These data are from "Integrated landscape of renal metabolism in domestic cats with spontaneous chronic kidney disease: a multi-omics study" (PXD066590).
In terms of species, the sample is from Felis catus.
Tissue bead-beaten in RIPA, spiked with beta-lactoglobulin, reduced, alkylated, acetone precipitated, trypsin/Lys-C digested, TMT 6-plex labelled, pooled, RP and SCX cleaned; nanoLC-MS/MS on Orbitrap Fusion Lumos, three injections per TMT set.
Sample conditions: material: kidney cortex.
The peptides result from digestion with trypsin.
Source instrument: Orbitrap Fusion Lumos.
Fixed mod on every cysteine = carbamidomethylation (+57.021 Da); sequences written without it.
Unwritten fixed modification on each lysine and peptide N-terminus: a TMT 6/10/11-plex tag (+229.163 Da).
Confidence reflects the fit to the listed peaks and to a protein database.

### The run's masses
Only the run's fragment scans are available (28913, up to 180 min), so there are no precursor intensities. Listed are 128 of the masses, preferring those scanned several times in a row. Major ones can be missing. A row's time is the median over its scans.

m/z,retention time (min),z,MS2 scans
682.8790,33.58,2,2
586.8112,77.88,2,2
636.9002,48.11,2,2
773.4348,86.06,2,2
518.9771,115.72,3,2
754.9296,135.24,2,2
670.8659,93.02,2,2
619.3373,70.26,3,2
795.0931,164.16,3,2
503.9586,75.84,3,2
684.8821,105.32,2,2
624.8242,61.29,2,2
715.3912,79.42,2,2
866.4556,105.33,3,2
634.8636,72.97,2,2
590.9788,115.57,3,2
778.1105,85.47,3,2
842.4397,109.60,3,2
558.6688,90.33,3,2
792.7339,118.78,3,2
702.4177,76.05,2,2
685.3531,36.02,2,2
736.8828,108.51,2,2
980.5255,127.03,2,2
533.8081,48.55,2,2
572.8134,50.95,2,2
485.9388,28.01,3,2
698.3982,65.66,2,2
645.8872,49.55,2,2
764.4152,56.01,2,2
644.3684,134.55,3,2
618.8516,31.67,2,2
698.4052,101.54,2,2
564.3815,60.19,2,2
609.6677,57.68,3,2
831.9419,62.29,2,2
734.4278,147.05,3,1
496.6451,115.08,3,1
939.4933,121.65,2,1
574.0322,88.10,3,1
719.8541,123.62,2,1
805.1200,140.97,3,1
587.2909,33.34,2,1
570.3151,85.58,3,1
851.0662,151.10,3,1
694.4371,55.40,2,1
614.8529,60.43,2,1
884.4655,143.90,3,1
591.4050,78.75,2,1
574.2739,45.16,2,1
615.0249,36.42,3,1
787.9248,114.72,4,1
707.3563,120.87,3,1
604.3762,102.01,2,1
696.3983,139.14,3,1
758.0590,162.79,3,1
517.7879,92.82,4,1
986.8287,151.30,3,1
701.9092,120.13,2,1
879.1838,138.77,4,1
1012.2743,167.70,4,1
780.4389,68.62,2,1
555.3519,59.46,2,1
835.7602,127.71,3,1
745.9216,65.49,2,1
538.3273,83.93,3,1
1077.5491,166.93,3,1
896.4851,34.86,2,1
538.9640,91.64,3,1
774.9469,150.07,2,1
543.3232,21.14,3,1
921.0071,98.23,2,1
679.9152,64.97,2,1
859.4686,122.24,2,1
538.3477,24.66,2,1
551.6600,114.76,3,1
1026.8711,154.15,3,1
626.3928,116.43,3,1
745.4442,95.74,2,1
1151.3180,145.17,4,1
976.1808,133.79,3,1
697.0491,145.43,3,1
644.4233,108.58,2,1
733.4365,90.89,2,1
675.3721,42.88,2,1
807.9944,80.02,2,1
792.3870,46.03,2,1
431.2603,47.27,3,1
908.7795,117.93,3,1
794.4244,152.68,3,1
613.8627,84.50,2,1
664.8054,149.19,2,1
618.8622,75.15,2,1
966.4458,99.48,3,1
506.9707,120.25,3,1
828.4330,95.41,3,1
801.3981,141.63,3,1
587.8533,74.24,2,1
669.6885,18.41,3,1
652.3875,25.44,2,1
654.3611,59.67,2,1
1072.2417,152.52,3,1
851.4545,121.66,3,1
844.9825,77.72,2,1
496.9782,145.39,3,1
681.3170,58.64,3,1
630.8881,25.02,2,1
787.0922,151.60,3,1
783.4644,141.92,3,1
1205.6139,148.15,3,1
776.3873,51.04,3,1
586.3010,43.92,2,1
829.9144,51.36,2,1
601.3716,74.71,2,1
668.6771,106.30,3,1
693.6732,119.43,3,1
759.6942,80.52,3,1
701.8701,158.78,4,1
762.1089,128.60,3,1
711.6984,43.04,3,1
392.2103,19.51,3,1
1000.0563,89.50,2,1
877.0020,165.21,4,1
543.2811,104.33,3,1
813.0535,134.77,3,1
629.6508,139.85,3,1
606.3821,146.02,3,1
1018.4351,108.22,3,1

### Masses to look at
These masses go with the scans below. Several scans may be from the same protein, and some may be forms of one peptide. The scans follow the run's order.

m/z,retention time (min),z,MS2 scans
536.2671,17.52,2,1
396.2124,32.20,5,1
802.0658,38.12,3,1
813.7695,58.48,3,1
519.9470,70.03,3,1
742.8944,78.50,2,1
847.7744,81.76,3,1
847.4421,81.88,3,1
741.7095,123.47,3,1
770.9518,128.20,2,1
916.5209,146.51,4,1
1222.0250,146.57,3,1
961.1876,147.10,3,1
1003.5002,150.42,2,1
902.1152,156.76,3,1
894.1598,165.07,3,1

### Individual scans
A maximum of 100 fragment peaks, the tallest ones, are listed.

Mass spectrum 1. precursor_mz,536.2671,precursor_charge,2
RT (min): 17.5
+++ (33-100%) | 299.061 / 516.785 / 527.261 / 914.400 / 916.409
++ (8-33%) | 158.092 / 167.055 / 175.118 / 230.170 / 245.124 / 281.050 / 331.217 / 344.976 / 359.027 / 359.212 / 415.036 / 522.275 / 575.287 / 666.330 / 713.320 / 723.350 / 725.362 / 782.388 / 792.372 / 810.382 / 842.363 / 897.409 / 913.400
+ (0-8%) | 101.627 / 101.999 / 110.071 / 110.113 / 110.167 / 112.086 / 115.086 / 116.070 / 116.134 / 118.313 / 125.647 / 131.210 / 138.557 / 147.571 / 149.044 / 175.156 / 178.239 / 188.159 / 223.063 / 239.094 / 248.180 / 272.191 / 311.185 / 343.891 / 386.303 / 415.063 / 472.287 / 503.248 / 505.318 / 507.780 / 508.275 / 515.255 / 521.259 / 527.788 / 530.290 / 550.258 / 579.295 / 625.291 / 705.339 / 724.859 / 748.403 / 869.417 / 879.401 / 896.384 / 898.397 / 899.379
Peptide matches:
1) EYGSGSSR	99%
Source protein: Iron-responsive element-binding protein 1 (ACO1, A0ABI7X6T6)
Peak annotations: 175.12 y1 | 550.26 y6 | 713.32 y7 | 359.21 b1 | 522.28 b2 | 579.30 b3 | 666.33 b4 | 723.35 b5 | 810.38 b6 | 897.41 b7 | 158.09 y1-17 | 245.12 y2-17 | 705.34 b5-18 | 792.37 b6-18 | 879.40 b7-18 | 331.22 a1 | 782.39 a6 | 869.42 a7 | 527.26 parent-18^2 | 112.09 immonium R-17 | 230.17 tag ion

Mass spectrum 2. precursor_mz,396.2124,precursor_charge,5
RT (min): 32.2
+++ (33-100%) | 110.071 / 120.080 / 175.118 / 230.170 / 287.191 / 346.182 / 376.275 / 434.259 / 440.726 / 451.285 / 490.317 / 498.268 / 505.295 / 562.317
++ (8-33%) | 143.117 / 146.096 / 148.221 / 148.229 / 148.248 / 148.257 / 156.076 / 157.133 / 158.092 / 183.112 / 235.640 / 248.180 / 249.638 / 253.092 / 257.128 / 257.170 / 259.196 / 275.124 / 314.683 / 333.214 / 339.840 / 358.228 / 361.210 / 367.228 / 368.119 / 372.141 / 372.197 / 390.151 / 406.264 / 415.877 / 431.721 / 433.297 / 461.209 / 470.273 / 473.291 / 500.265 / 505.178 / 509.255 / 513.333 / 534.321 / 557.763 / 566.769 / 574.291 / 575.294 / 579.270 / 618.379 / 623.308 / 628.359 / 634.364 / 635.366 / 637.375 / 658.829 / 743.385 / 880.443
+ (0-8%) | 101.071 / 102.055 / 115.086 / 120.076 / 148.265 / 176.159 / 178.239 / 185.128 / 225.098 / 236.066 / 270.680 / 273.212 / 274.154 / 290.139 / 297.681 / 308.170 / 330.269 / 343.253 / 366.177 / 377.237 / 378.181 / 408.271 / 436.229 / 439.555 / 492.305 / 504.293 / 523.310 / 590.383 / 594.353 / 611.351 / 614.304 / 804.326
Peptide matches:
1) GFQVALDHHN(+0.98)DHK	99%
Source protein: Iron-responsive element-binding protein 1 (ACO1, A0ABI7X6T6)
Peak annotations: 376.28 y1 | 513.33 y2 | 257.17 y2^2 | 628.36 y3 | 314.68 y3^2 | 743.39 y4 | 372.20 y4^2 | 880.44 y5 | 440.73 y5^2 | 509.26 y6^2 | 339.84 y6^3 | 566.77 y7^2 | 378.18 y7^3 | 623.31 y8^2 | 415.88 y8^3 | 658.83 y9^2 | 439.56 y9^3 | 287.19 b1 | 434.26 b2 | 562.32 b3 | 431.72 y5-18^2 | 557.76 y7-18^2 | 614.30 y8-18^2 | 259.20 a1 | 406.26 a2 | 534.32 a3 | 157.13 AL-28 internal | 185.13 AL internal | 225.10 DH-28 internal | 253.09 DH internal | 275.12 HH internal | 366.18 LDH internal | 368.12 HN(+0.98)D internal | 390.15 DHH internal | 505.18 DHHN(+0.98) internal | 101.07 immonium Q | 110.07 immonium H | 120.08 immonium F | 230.17 tag ion

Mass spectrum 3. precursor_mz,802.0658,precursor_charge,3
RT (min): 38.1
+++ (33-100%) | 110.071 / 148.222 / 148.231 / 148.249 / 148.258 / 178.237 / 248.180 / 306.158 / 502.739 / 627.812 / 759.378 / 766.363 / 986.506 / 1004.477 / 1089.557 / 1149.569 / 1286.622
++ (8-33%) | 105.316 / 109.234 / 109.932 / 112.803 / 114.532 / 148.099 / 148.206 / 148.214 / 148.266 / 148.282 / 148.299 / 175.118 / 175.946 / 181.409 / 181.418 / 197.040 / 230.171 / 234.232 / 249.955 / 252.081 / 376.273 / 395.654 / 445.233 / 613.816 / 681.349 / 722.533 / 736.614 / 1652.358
Peptide matches:
1) HGEQHEGLHYNIPLQDMR as its M+1 isotope	99%
Source protein: Small ribosomal subunit protein mS29 (DAP3, A0ABI7WXA9)
Peak annotations: 175.12 y1 | 306.16 y2 | 759.38 y6 | 986.51 y8 | 1149.57 y9 | 1286.62 y10 | 681.35 b4 | 1004.48 b7 | 502.74 b7^2 | 627.81 b9^2 | 766.36 b11^2 | 110.07 immonium H | 230.17 tag ion

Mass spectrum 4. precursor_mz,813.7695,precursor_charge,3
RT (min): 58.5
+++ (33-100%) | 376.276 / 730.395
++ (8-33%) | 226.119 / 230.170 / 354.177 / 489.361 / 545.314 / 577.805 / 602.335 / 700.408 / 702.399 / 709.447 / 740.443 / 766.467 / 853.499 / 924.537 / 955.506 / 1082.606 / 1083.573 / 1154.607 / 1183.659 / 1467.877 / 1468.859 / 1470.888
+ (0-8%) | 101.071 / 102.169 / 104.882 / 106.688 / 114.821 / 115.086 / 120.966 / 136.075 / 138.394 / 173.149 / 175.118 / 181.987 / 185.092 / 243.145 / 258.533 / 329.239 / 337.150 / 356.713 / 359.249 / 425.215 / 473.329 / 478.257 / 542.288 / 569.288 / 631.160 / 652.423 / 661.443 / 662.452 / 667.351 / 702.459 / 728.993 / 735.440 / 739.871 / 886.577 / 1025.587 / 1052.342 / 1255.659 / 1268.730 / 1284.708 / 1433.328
Peptide matches:
1) VTN(+0.98)GQPQQATTGTASGGYIK as its M+1 isotope	90%
Source protein: Synaptosomal-associated protein (SNAP23, A0ABI7XRW0)
Peak annotations: 376.28 y1 | 489.36 y2 | 652.42 y3 | 709.45 y4 | 766.47 y5 | 853.50 y6 | 924.54 y7 | 1025.59 y8 | 1082.61 y9 | 1183.66 y10 | 1284.71 y11 | 329.24 b1 | 545.31 b3 | 602.34 b4 | 730.40 b5 | 955.51 b7 | 1083.57 b8 | 1154.61 b9 | 1255.66 b10 | 359.25 y1-17 | 702.40 a5 | 226.12 QP internal | 354.18 QPQ internal | 425.22 PQQA internal | 101.07 immonium Q | 136.08 immonium Y | 230.17 tag ion

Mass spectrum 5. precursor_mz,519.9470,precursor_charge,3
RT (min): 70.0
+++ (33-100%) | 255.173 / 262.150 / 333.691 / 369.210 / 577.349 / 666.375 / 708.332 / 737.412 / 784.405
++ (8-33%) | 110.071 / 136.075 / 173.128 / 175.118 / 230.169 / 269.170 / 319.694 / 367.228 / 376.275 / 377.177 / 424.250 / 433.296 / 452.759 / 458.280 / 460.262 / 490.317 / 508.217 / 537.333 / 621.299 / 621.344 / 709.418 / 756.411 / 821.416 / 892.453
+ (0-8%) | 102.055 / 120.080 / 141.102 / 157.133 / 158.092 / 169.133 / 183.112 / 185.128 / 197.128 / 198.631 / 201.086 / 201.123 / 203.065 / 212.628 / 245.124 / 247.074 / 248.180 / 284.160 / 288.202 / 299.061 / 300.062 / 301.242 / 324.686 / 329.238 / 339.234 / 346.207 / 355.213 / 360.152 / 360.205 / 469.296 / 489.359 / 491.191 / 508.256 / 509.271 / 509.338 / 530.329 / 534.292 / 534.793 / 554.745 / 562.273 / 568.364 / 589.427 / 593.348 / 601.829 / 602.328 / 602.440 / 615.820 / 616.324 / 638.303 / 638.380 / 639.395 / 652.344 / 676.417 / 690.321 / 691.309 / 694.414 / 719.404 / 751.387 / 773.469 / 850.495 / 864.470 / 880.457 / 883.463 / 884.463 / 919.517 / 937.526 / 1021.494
Peptide matches:
1) HGLEAISIMDSR	99%
Source protein: Valine--tRNA ligase (VARS1, A0ABI7Y7N7)
Peak annotations: 175.12 y1 | 262.15 y2 | 377.18 y3 | 508.22 y4 | 621.30 y5 | 708.33 y6 | 821.42 y7 | 892.45 y8 | 1021.49 y9 | 367.23 b1 | 424.25 b2 | 212.63 b2^2 | 537.33 b3 | 269.17 b3^2 | 666.38 b4 | 333.69 b4^2 | 737.41 b5 | 369.21 b5^2 | 850.50 b6 | 937.53 b7 | 158.09 y1-17 | 245.12 y2-17 | 360.15 y3-17 | 491.19 y4-17 | 690.32 y6-18 | 691.31 y6-17 | 324.69 b4-18^2 | 719.40 b5-18 | 360.21 b5-18^2 | 919.52 b7-18 | 460.26 b7-18^2 | 339.23 a1 | 509.34 a3 | 638.38 a4 | 709.42 a5 | 157.13 AI-28 internal | 173.13 IS-28 internal | 183.11 IS-18 internal | 185.13 AI internal | 201.09 EA internal | 201.12 IS internal | 203.07 DS internal | 247.07 MD internal | 102.06 immonium E | 110.07 immonium H | 230.17 tag ion

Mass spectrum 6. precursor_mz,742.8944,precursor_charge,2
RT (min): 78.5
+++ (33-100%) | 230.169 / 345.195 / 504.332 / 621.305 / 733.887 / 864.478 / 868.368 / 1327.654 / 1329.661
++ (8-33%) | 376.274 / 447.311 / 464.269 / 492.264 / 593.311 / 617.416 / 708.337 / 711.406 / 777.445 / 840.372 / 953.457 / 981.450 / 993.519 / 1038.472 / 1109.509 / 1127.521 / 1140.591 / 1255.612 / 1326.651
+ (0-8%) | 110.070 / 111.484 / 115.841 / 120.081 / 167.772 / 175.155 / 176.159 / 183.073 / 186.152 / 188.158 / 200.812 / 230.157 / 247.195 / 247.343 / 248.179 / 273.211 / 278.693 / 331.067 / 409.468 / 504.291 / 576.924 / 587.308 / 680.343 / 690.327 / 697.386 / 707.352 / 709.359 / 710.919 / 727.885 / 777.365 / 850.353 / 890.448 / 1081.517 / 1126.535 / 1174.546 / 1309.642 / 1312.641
Peptide matches:
1) DFESCLGAK	99%
Source protein: Iron-responsive element-binding protein 1 (ACO1, A0ABI7X6T6)
Peak annotations: 376.27 y1 | 447.31 y2 | 504.33 y3 | 617.42 y4 | 777.45 y5 | 864.48 y6 | 993.52 y7 | 1140.59 y8 | 345.20 b1 | 492.26 b2 | 621.31 b3 | 708.34 b4 | 868.37 b5 | 981.45 b6 | 1038.47 b7 | 1109.51 b8 | 690.33 b4-18 | 850.35 b5-18 | 464.27 a2 | 593.31 a3 | 680.34 a4 | 840.37 a5 | 953.46 a6 | 1081.52 a8 | 733.89 parent-18^2 | 120.08 immonium F | 230.17 tag ion

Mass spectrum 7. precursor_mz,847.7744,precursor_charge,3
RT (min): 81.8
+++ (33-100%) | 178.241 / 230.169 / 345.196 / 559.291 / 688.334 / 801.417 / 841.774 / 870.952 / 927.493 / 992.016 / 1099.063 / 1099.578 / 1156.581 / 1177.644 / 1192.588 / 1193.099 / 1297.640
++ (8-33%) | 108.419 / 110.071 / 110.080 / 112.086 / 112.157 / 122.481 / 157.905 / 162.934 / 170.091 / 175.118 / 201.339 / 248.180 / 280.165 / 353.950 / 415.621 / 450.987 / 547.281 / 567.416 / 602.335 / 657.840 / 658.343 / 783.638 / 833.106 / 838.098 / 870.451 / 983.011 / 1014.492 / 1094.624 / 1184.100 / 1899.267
Peptide matches:
1) DVDELPSLQ(+0.98)PSVGSPSRPTSSR	35%
Source protein: Striatin N-terminal domain-containing protein (STRN, A0ABI7XQT0), if the peptide is right
Peak annotations: 175.12 y1 | 547.28 y5 | 657.84 y13^2 | 870.95 y17^2 | 927.49 y18^2 | 992.02 y19^2 | 1099.06 y21^2 | 345.20 b1 | 559.29 b3 | 688.33 b4 | 801.42 b5 | 1184.10 b21^2 | 870.45 y8-17 | 1014.49 y10-17 | 1297.64 y13-17 | 983.01 y19-18^2 | 841.77 parent-18^3 | 112.09 immonium R-17 | 230.17 tag ion | 658.34 y13^2+i

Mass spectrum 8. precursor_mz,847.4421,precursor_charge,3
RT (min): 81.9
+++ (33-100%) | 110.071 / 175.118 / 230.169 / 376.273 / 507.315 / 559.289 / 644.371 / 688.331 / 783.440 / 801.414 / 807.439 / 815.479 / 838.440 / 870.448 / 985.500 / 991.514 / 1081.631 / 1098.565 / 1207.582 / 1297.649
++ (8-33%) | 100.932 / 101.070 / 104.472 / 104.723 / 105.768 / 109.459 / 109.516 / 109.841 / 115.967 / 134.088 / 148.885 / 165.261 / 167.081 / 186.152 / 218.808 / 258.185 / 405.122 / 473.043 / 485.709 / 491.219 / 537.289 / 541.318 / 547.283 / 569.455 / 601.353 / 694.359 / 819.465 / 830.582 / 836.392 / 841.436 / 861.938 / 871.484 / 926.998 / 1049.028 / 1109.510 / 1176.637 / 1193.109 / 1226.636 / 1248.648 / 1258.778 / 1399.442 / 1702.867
Peptide matches:
1) DVDELPSLQPSVGSPSRPTSSR	90%
Source protein: Striatin N-terminal domain-containing protein (STRN, A0ABI7XQT0)
Peak annotations: 175.12 y1 | 547.28 y5 | 870.45 y17^2 | 927.00 y18^2 | 991.51 y19^2 | 1049.03 y20^2 | 1098.57 y21^2 | 559.29 b3 | 688.33 b4 | 801.41 b5 | 985.50 b7 | 1226.64 b9 | 1297.65 y13-17 | 861.94 y17-17^2 | 841.44 parent-18^3 | 101.07 immonium Q | 230.17 tag ion

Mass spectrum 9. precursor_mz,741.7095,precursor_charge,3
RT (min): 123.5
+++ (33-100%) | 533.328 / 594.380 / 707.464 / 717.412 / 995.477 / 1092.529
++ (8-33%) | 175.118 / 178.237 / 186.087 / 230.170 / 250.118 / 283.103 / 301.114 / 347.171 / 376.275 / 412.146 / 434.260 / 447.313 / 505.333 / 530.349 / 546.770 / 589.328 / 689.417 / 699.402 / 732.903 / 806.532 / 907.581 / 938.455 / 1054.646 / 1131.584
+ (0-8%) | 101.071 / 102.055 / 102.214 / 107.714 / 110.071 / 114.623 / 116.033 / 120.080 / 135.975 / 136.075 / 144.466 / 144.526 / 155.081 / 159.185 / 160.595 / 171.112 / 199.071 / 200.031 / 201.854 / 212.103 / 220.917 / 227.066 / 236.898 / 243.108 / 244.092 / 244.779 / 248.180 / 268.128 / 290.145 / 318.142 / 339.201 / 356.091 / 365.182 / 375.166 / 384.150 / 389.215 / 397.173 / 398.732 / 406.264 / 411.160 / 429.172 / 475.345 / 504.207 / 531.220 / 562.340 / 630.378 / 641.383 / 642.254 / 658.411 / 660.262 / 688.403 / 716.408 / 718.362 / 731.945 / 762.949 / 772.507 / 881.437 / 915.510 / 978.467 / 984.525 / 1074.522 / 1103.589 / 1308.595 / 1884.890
Peptide matches:
1) GFVPSPTSEPGGYESLVDR	99%
Source protein: Valine--tRNA ligase (VARS1, A0ABI7Y7N7)
Peak annotations: 175.12 y1 | 290.15 y2 | 389.22 y3 | 589.33 y5 | 881.44 y7 | 938.46 y8 | 995.48 y9 | 1092.53 y10 | 546.77 y10^2 | 1308.60 y12 | 434.26 b2 | 533.33 b3 | 630.38 b4 | 717.41 b5 | 915.51 b7 | 1131.58 b9 | 1074.52 y10-18 | 699.40 b5-18 | 984.53 b8-18 | 406.26 a2 | 505.33 a3 | 689.42 a5 | 1103.59 a9 | 155.08 PG internal | 212.10 PGG internal | 375.17 PGGY internal | 504.21 PGGYE internal | 102.06 immonium E | 120.08 immonium F | 136.08 immonium Y | 230.17 tag ion

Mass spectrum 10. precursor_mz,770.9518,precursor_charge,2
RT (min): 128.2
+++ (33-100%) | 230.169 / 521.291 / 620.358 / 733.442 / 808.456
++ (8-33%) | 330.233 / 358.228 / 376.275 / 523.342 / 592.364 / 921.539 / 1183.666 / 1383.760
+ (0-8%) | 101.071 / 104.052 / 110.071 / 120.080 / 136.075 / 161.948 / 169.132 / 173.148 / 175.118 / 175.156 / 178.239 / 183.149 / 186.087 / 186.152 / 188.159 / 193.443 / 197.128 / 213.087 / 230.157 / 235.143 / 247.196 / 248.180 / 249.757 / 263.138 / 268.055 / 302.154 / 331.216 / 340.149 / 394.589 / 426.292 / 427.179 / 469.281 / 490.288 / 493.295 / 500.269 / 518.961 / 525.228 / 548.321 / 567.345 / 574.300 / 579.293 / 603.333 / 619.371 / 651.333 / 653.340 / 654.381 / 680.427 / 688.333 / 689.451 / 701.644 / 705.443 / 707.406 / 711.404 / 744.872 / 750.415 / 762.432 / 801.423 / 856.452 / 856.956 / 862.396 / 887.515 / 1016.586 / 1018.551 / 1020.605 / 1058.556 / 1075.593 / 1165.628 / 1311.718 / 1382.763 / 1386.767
Peptide matches:
1) QYVIPGMFK	99%
Source protein: Iron-responsive element-binding protein 1 (ACO1, A0ABI7X6T6)
Peak annotations: 376.28 y1 | 523.34 y2 | 654.38 y3 | 711.40 y4 | 808.46 y5 | 921.54 y6 | 1020.61 y7 | 1183.67 y8 | 358.23 b1 | 521.29 b2 | 620.36 b3 | 733.44 b4 | 887.52 b6 | 1018.55 b7 | 1165.63 b8 | 603.33 b3-17 | 330.23 a1 | 493.30 a2 | 592.36 a3 | 705.44 a4 | 762.43 parent-17^2 | 235.14 YV-28 internal | 263.14 YV internal | 101.07 immonium Q | 104.05 immonium M | 120.08 immonium F | 136.08 immonium Y | 230.17 tag ion

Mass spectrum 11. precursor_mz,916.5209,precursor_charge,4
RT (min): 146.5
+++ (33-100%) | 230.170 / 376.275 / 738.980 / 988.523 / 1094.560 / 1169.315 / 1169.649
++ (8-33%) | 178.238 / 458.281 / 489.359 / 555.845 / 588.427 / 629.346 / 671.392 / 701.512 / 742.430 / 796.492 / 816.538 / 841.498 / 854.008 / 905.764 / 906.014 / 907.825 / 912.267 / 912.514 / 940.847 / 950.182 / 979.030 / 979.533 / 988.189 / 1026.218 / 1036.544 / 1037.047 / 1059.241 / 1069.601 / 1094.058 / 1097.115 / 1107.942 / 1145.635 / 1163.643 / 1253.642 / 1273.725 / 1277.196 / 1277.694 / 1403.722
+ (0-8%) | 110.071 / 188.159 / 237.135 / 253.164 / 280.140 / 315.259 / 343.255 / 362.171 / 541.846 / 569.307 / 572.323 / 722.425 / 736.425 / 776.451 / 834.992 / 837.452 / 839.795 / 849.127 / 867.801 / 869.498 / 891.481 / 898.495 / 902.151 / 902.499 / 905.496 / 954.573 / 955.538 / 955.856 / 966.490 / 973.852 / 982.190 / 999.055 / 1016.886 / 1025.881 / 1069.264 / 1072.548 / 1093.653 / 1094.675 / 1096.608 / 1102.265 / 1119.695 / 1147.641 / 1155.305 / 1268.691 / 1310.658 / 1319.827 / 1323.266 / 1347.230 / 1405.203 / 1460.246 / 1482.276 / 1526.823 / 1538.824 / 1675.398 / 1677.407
Peptide matches:
1) IDGNLVIRPYTPVSSDDDKGFVDLVIK	98%
Source protein: NADH-cytochrome b5 reductase (CYB5R3, A0A1W7GKK0)
Peak annotations: 376.28 y1 | 489.36 y2 | 588.43 y3 | 701.51 y4 | 816.54 y5 | 1119.70 y8 | 738.98 y9^2 | 796.49 y10^2 | 854.01 y11^2 | 1096.61 y16^2 | 1277.20 y19^2 | 1069.26 y25^3 | 343.26 b1 | 458.28 b2 | 629.35 b4 | 742.43 b5 | 841.50 b6 | 954.57 b7 | 555.85 b8^2 | 736.43 b11^2 | 979.03 b16^2 | 1036.54 b17^2 | 1094.06 b18^2 | 867.80 b20^3 | 988.19 b23^3 | 1025.88 b24^3 | 1268.69 y19-17^2 | 1093.65 b8-17 | 869.50 b14-17^2 | 912.51 b15-18^2 | 315.26 a1 | 912.27 parent-17^4 | 362.17 PYT internal | 230.17 tag ion | 979.53 b16^2+i | 1037.05 b17^2+i | 1069.60 y25^3+i | 1277.69 y19^2+i

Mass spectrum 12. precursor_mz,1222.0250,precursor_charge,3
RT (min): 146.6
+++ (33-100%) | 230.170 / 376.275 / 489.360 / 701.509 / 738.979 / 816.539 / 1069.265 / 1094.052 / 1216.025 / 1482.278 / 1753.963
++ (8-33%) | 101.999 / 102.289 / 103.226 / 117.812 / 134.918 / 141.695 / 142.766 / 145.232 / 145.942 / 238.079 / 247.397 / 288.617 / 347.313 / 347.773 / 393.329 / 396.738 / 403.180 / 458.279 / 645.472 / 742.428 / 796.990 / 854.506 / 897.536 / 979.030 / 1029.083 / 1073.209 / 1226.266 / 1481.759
Peptide matches:
1) IDGNLVIRPYTPVSSDDDKGFVDLVIK as its M+1 isotope	90%
Source protein: NADH-cytochrome b5 reductase (CYB5R3, A0A1W7GKK0)
Peak annotations: 376.28 y1 | 489.36 y2 | 701.51 y4 | 816.54 y5 | 738.98 y9^2 | 1069.27 y25^3 | 458.28 b2 | 742.43 b5 | 979.03 b16^2 | 1094.05 b18^2 | 1216.03 parent-17^3 | 230.17 tag ion

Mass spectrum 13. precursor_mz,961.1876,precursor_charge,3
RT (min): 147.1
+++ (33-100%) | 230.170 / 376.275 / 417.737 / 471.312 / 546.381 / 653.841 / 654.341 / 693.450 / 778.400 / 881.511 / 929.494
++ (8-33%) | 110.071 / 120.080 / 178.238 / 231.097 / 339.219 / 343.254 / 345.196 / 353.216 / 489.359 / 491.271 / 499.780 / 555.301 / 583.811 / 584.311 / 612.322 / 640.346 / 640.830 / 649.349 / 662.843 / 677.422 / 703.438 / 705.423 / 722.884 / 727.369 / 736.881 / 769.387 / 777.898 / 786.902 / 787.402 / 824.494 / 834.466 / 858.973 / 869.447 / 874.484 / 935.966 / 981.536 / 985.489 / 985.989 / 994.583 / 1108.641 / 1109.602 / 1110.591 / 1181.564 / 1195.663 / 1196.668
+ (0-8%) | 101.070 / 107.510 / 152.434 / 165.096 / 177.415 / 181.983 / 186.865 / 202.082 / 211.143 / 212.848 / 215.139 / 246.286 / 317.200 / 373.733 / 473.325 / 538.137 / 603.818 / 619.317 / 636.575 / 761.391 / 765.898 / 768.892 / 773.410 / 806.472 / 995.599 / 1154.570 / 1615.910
Peptide matches: unassigned

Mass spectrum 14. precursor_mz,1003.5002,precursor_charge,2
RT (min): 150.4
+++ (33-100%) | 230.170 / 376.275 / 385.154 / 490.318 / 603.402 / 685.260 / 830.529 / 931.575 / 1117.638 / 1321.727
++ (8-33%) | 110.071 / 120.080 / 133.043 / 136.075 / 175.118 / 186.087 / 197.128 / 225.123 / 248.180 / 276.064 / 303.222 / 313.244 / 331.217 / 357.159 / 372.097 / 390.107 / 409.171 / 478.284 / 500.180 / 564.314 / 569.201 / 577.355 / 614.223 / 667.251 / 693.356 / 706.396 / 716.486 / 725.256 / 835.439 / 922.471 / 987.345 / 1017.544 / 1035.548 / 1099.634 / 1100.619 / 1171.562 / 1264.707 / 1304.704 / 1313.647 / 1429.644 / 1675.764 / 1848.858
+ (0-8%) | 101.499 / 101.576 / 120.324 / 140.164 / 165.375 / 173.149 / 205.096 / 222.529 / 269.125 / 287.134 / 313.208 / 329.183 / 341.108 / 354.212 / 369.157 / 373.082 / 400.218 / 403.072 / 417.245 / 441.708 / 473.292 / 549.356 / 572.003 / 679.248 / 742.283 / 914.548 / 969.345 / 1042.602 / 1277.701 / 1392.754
Peptide matches:
1) TFVEESIYDEFLER	99%
Source protein: Aldehyde dehydrogenase domain-containing protein (ALDH1B1, A0ABI7WQ65)
Peak annotations: 175.12 y1 | 417.25 y3 | 564.31 y4 | 693.36 y5 | 1171.56 y9 | 1429.64 y11 | 331.22 b1 | 478.28 b2 | 577.36 b3 | 706.40 b4 | 835.44 b5 | 922.47 b6 | 1035.55 b7 | 1313.65 b9 | 287.13 y2-17 | 400.22 y3-17 | 1017.54 b7-18 | 303.22 a1 | 549.36 a3 | 120.08 immonium F | 136.08 immonium Y | 230.17 tag ion

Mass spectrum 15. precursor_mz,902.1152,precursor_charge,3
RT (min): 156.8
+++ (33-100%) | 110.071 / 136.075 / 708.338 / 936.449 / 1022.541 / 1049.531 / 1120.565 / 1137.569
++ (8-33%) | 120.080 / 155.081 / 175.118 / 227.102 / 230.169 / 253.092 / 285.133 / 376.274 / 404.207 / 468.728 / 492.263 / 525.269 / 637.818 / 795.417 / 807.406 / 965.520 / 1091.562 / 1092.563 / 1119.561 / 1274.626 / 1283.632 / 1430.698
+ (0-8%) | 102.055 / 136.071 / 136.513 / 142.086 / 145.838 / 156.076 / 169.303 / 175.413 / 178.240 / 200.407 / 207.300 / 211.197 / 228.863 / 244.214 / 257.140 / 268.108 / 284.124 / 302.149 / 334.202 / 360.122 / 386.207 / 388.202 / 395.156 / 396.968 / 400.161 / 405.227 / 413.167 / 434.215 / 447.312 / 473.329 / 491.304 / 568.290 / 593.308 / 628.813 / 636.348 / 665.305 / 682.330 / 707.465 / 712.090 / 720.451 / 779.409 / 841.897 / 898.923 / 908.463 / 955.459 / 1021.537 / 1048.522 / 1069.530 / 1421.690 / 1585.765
Peptide matches:
1) FDTDVELAYFHN(+0.98)GGILNYMVR	99%
Source protein: Iron-responsive element-binding protein 1 (ACO1, A0ABI7X6T6)
Peak annotations: 175.12 y1 | 405.23 y3 | 568.29 y4 | 682.33 y5 | 795.42 y6 | 965.52 y8 | 1022.54 y9 | 1137.57 y10 | 1274.63 y11 | 637.82 y11^2 | 1421.69 y12 | 492.26 b2 | 593.31 b3 | 708.34 b4 | 807.41 b5 | 936.45 b6 | 1049.53 b7 | 1120.57 b8 | 1283.63 b9 | 1430.70 b10 | 841.90 b12^2 | 898.92 b14^2 | 955.46 b15^2 | 388.20 y3-17 | 665.31 y5-17 | 779.41 a5 | 1021.54 a7 | 253.09 HN(+0.98) internal | 257.14 FH-28 internal | 285.13 FH internal | 400.16 FHN(+0.98) internal | 102.06 immonium E | 110.07 immonium H | 120.08 immonium F | 136.08 immonium Y | 230.17 tag ion

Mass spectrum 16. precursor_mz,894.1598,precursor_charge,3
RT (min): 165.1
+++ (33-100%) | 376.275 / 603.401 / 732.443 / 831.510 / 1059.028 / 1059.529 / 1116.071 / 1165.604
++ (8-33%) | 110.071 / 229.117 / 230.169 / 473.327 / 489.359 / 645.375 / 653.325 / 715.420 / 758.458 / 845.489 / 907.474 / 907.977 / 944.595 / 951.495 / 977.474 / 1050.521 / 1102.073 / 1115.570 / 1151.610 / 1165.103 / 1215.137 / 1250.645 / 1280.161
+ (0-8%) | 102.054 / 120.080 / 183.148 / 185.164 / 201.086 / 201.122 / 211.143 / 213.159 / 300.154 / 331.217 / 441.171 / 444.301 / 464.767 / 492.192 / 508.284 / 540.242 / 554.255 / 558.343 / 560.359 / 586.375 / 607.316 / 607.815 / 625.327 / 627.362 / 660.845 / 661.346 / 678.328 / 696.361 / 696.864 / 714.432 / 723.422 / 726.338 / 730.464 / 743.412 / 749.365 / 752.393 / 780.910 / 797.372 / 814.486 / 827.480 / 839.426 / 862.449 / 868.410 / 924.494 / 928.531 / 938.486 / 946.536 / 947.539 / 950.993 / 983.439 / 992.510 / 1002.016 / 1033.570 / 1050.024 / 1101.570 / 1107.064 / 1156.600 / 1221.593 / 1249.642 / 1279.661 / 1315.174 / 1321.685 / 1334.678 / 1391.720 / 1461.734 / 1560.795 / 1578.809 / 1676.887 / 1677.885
Peptide matches:
1) EGFDALDPFIPILVSNYSPK	90%
Source protein: Small ribosomal subunit protein mS29 (DAP3, A0ABI7WXA9)
Peak annotations: 376.28 y1 | 473.33 y2 | 560.36 y3 | 723.42 y4 | 924.49 y6 | 678.33 b4 | 749.37 b5 | 862.45 b6 | 977.47 b7 | 1221.59 b9 | 1334.68 b10 | 907.47 y6-17 | 331.22 a1 | 102.05 immonium E | 120.08 immonium F | 230.17 tag ion
Probable second peptide in the scan: TLNSISTSTDAASVVHSTDLVVEAIVENLK, 4+, precursor 893.74. Ions: 444.30 b2 | 489.36 y2 | 558.34 b3 | 603.40 y3 | 645.38 b4 | 732.44 y4 | 758.46 b5 | 831.51 y5 | 845.49 b6 | 944.60 y6 | 946.54 b7 | 1033.57 b8 | 1249.64 b10 | 1391.72 b12 | 1676.89 b15

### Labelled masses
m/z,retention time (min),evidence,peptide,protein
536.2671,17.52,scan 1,EYGSGSSR,ACO1
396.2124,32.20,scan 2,GFQVALDHHN(+0.98)DHK,ACO1
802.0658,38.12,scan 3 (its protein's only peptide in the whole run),HGEQHEGLHYNIPLQDMR as its M+1 isotope,DAP3 (rests on one peptide)
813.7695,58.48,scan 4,VTN(+0.98)GQPQQATTGTASGGYIK as its M+1 isotope,SNAP23
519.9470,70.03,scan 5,HGLEAISIMDSR,VARS1
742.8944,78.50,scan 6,DFESCLGAK,ACO1
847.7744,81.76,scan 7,DVDELPSLQ(+0.98)PSVGSPSRPTSSR (only a guess),"STRN, if the peptide is right"
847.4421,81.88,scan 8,DVDELPSLQPSVGSPSRPTSSR,STRN
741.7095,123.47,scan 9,GFVPSPTSEPGGYESLVDR,VARS1
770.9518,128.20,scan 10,QYVIPGMFK,ACO1
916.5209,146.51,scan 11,IDGNLVIRPYTPVSSDDDKGFVDLVIK,CYB5R3
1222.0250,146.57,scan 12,IDGNLVIRPYTPVSSDDDKGFVDLVIK as its M+1 isotope,CYB5R3
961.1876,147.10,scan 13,unassigned,-
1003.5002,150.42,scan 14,TFVEESIYDEFLER,ALDH1B1
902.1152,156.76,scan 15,FDTDVELAYFHN(+0.98)GGILNYMVR,ACO1
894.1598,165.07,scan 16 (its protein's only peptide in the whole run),EGFDALDPFIPILVSNYSPK,DAP3 (rests on one peptide)

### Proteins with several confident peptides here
- Scans 1, 2, 6, 10 and 15: 5 peptides of Iron-responsive element-binding protein 1 (ACO1, A0ABI7X6T6). These scans cover residues 388-396, 401-413, 635-643, 806-813 and 898-918 of its 922 residues.
- Scans 3 and 16: 2 peptides of Small ribosomal subunit protein mS29 (DAP3, A0ABI7WXA9). These scans cover residues 103-120 and 376-395 of its 442 residues.
- Scans 5 and 9: 2 peptides of Valine--tRNA ligase (VARS1, A0ABI7Y7N7). These scans cover residues 608-619 and 968-986 of its 1265 residues.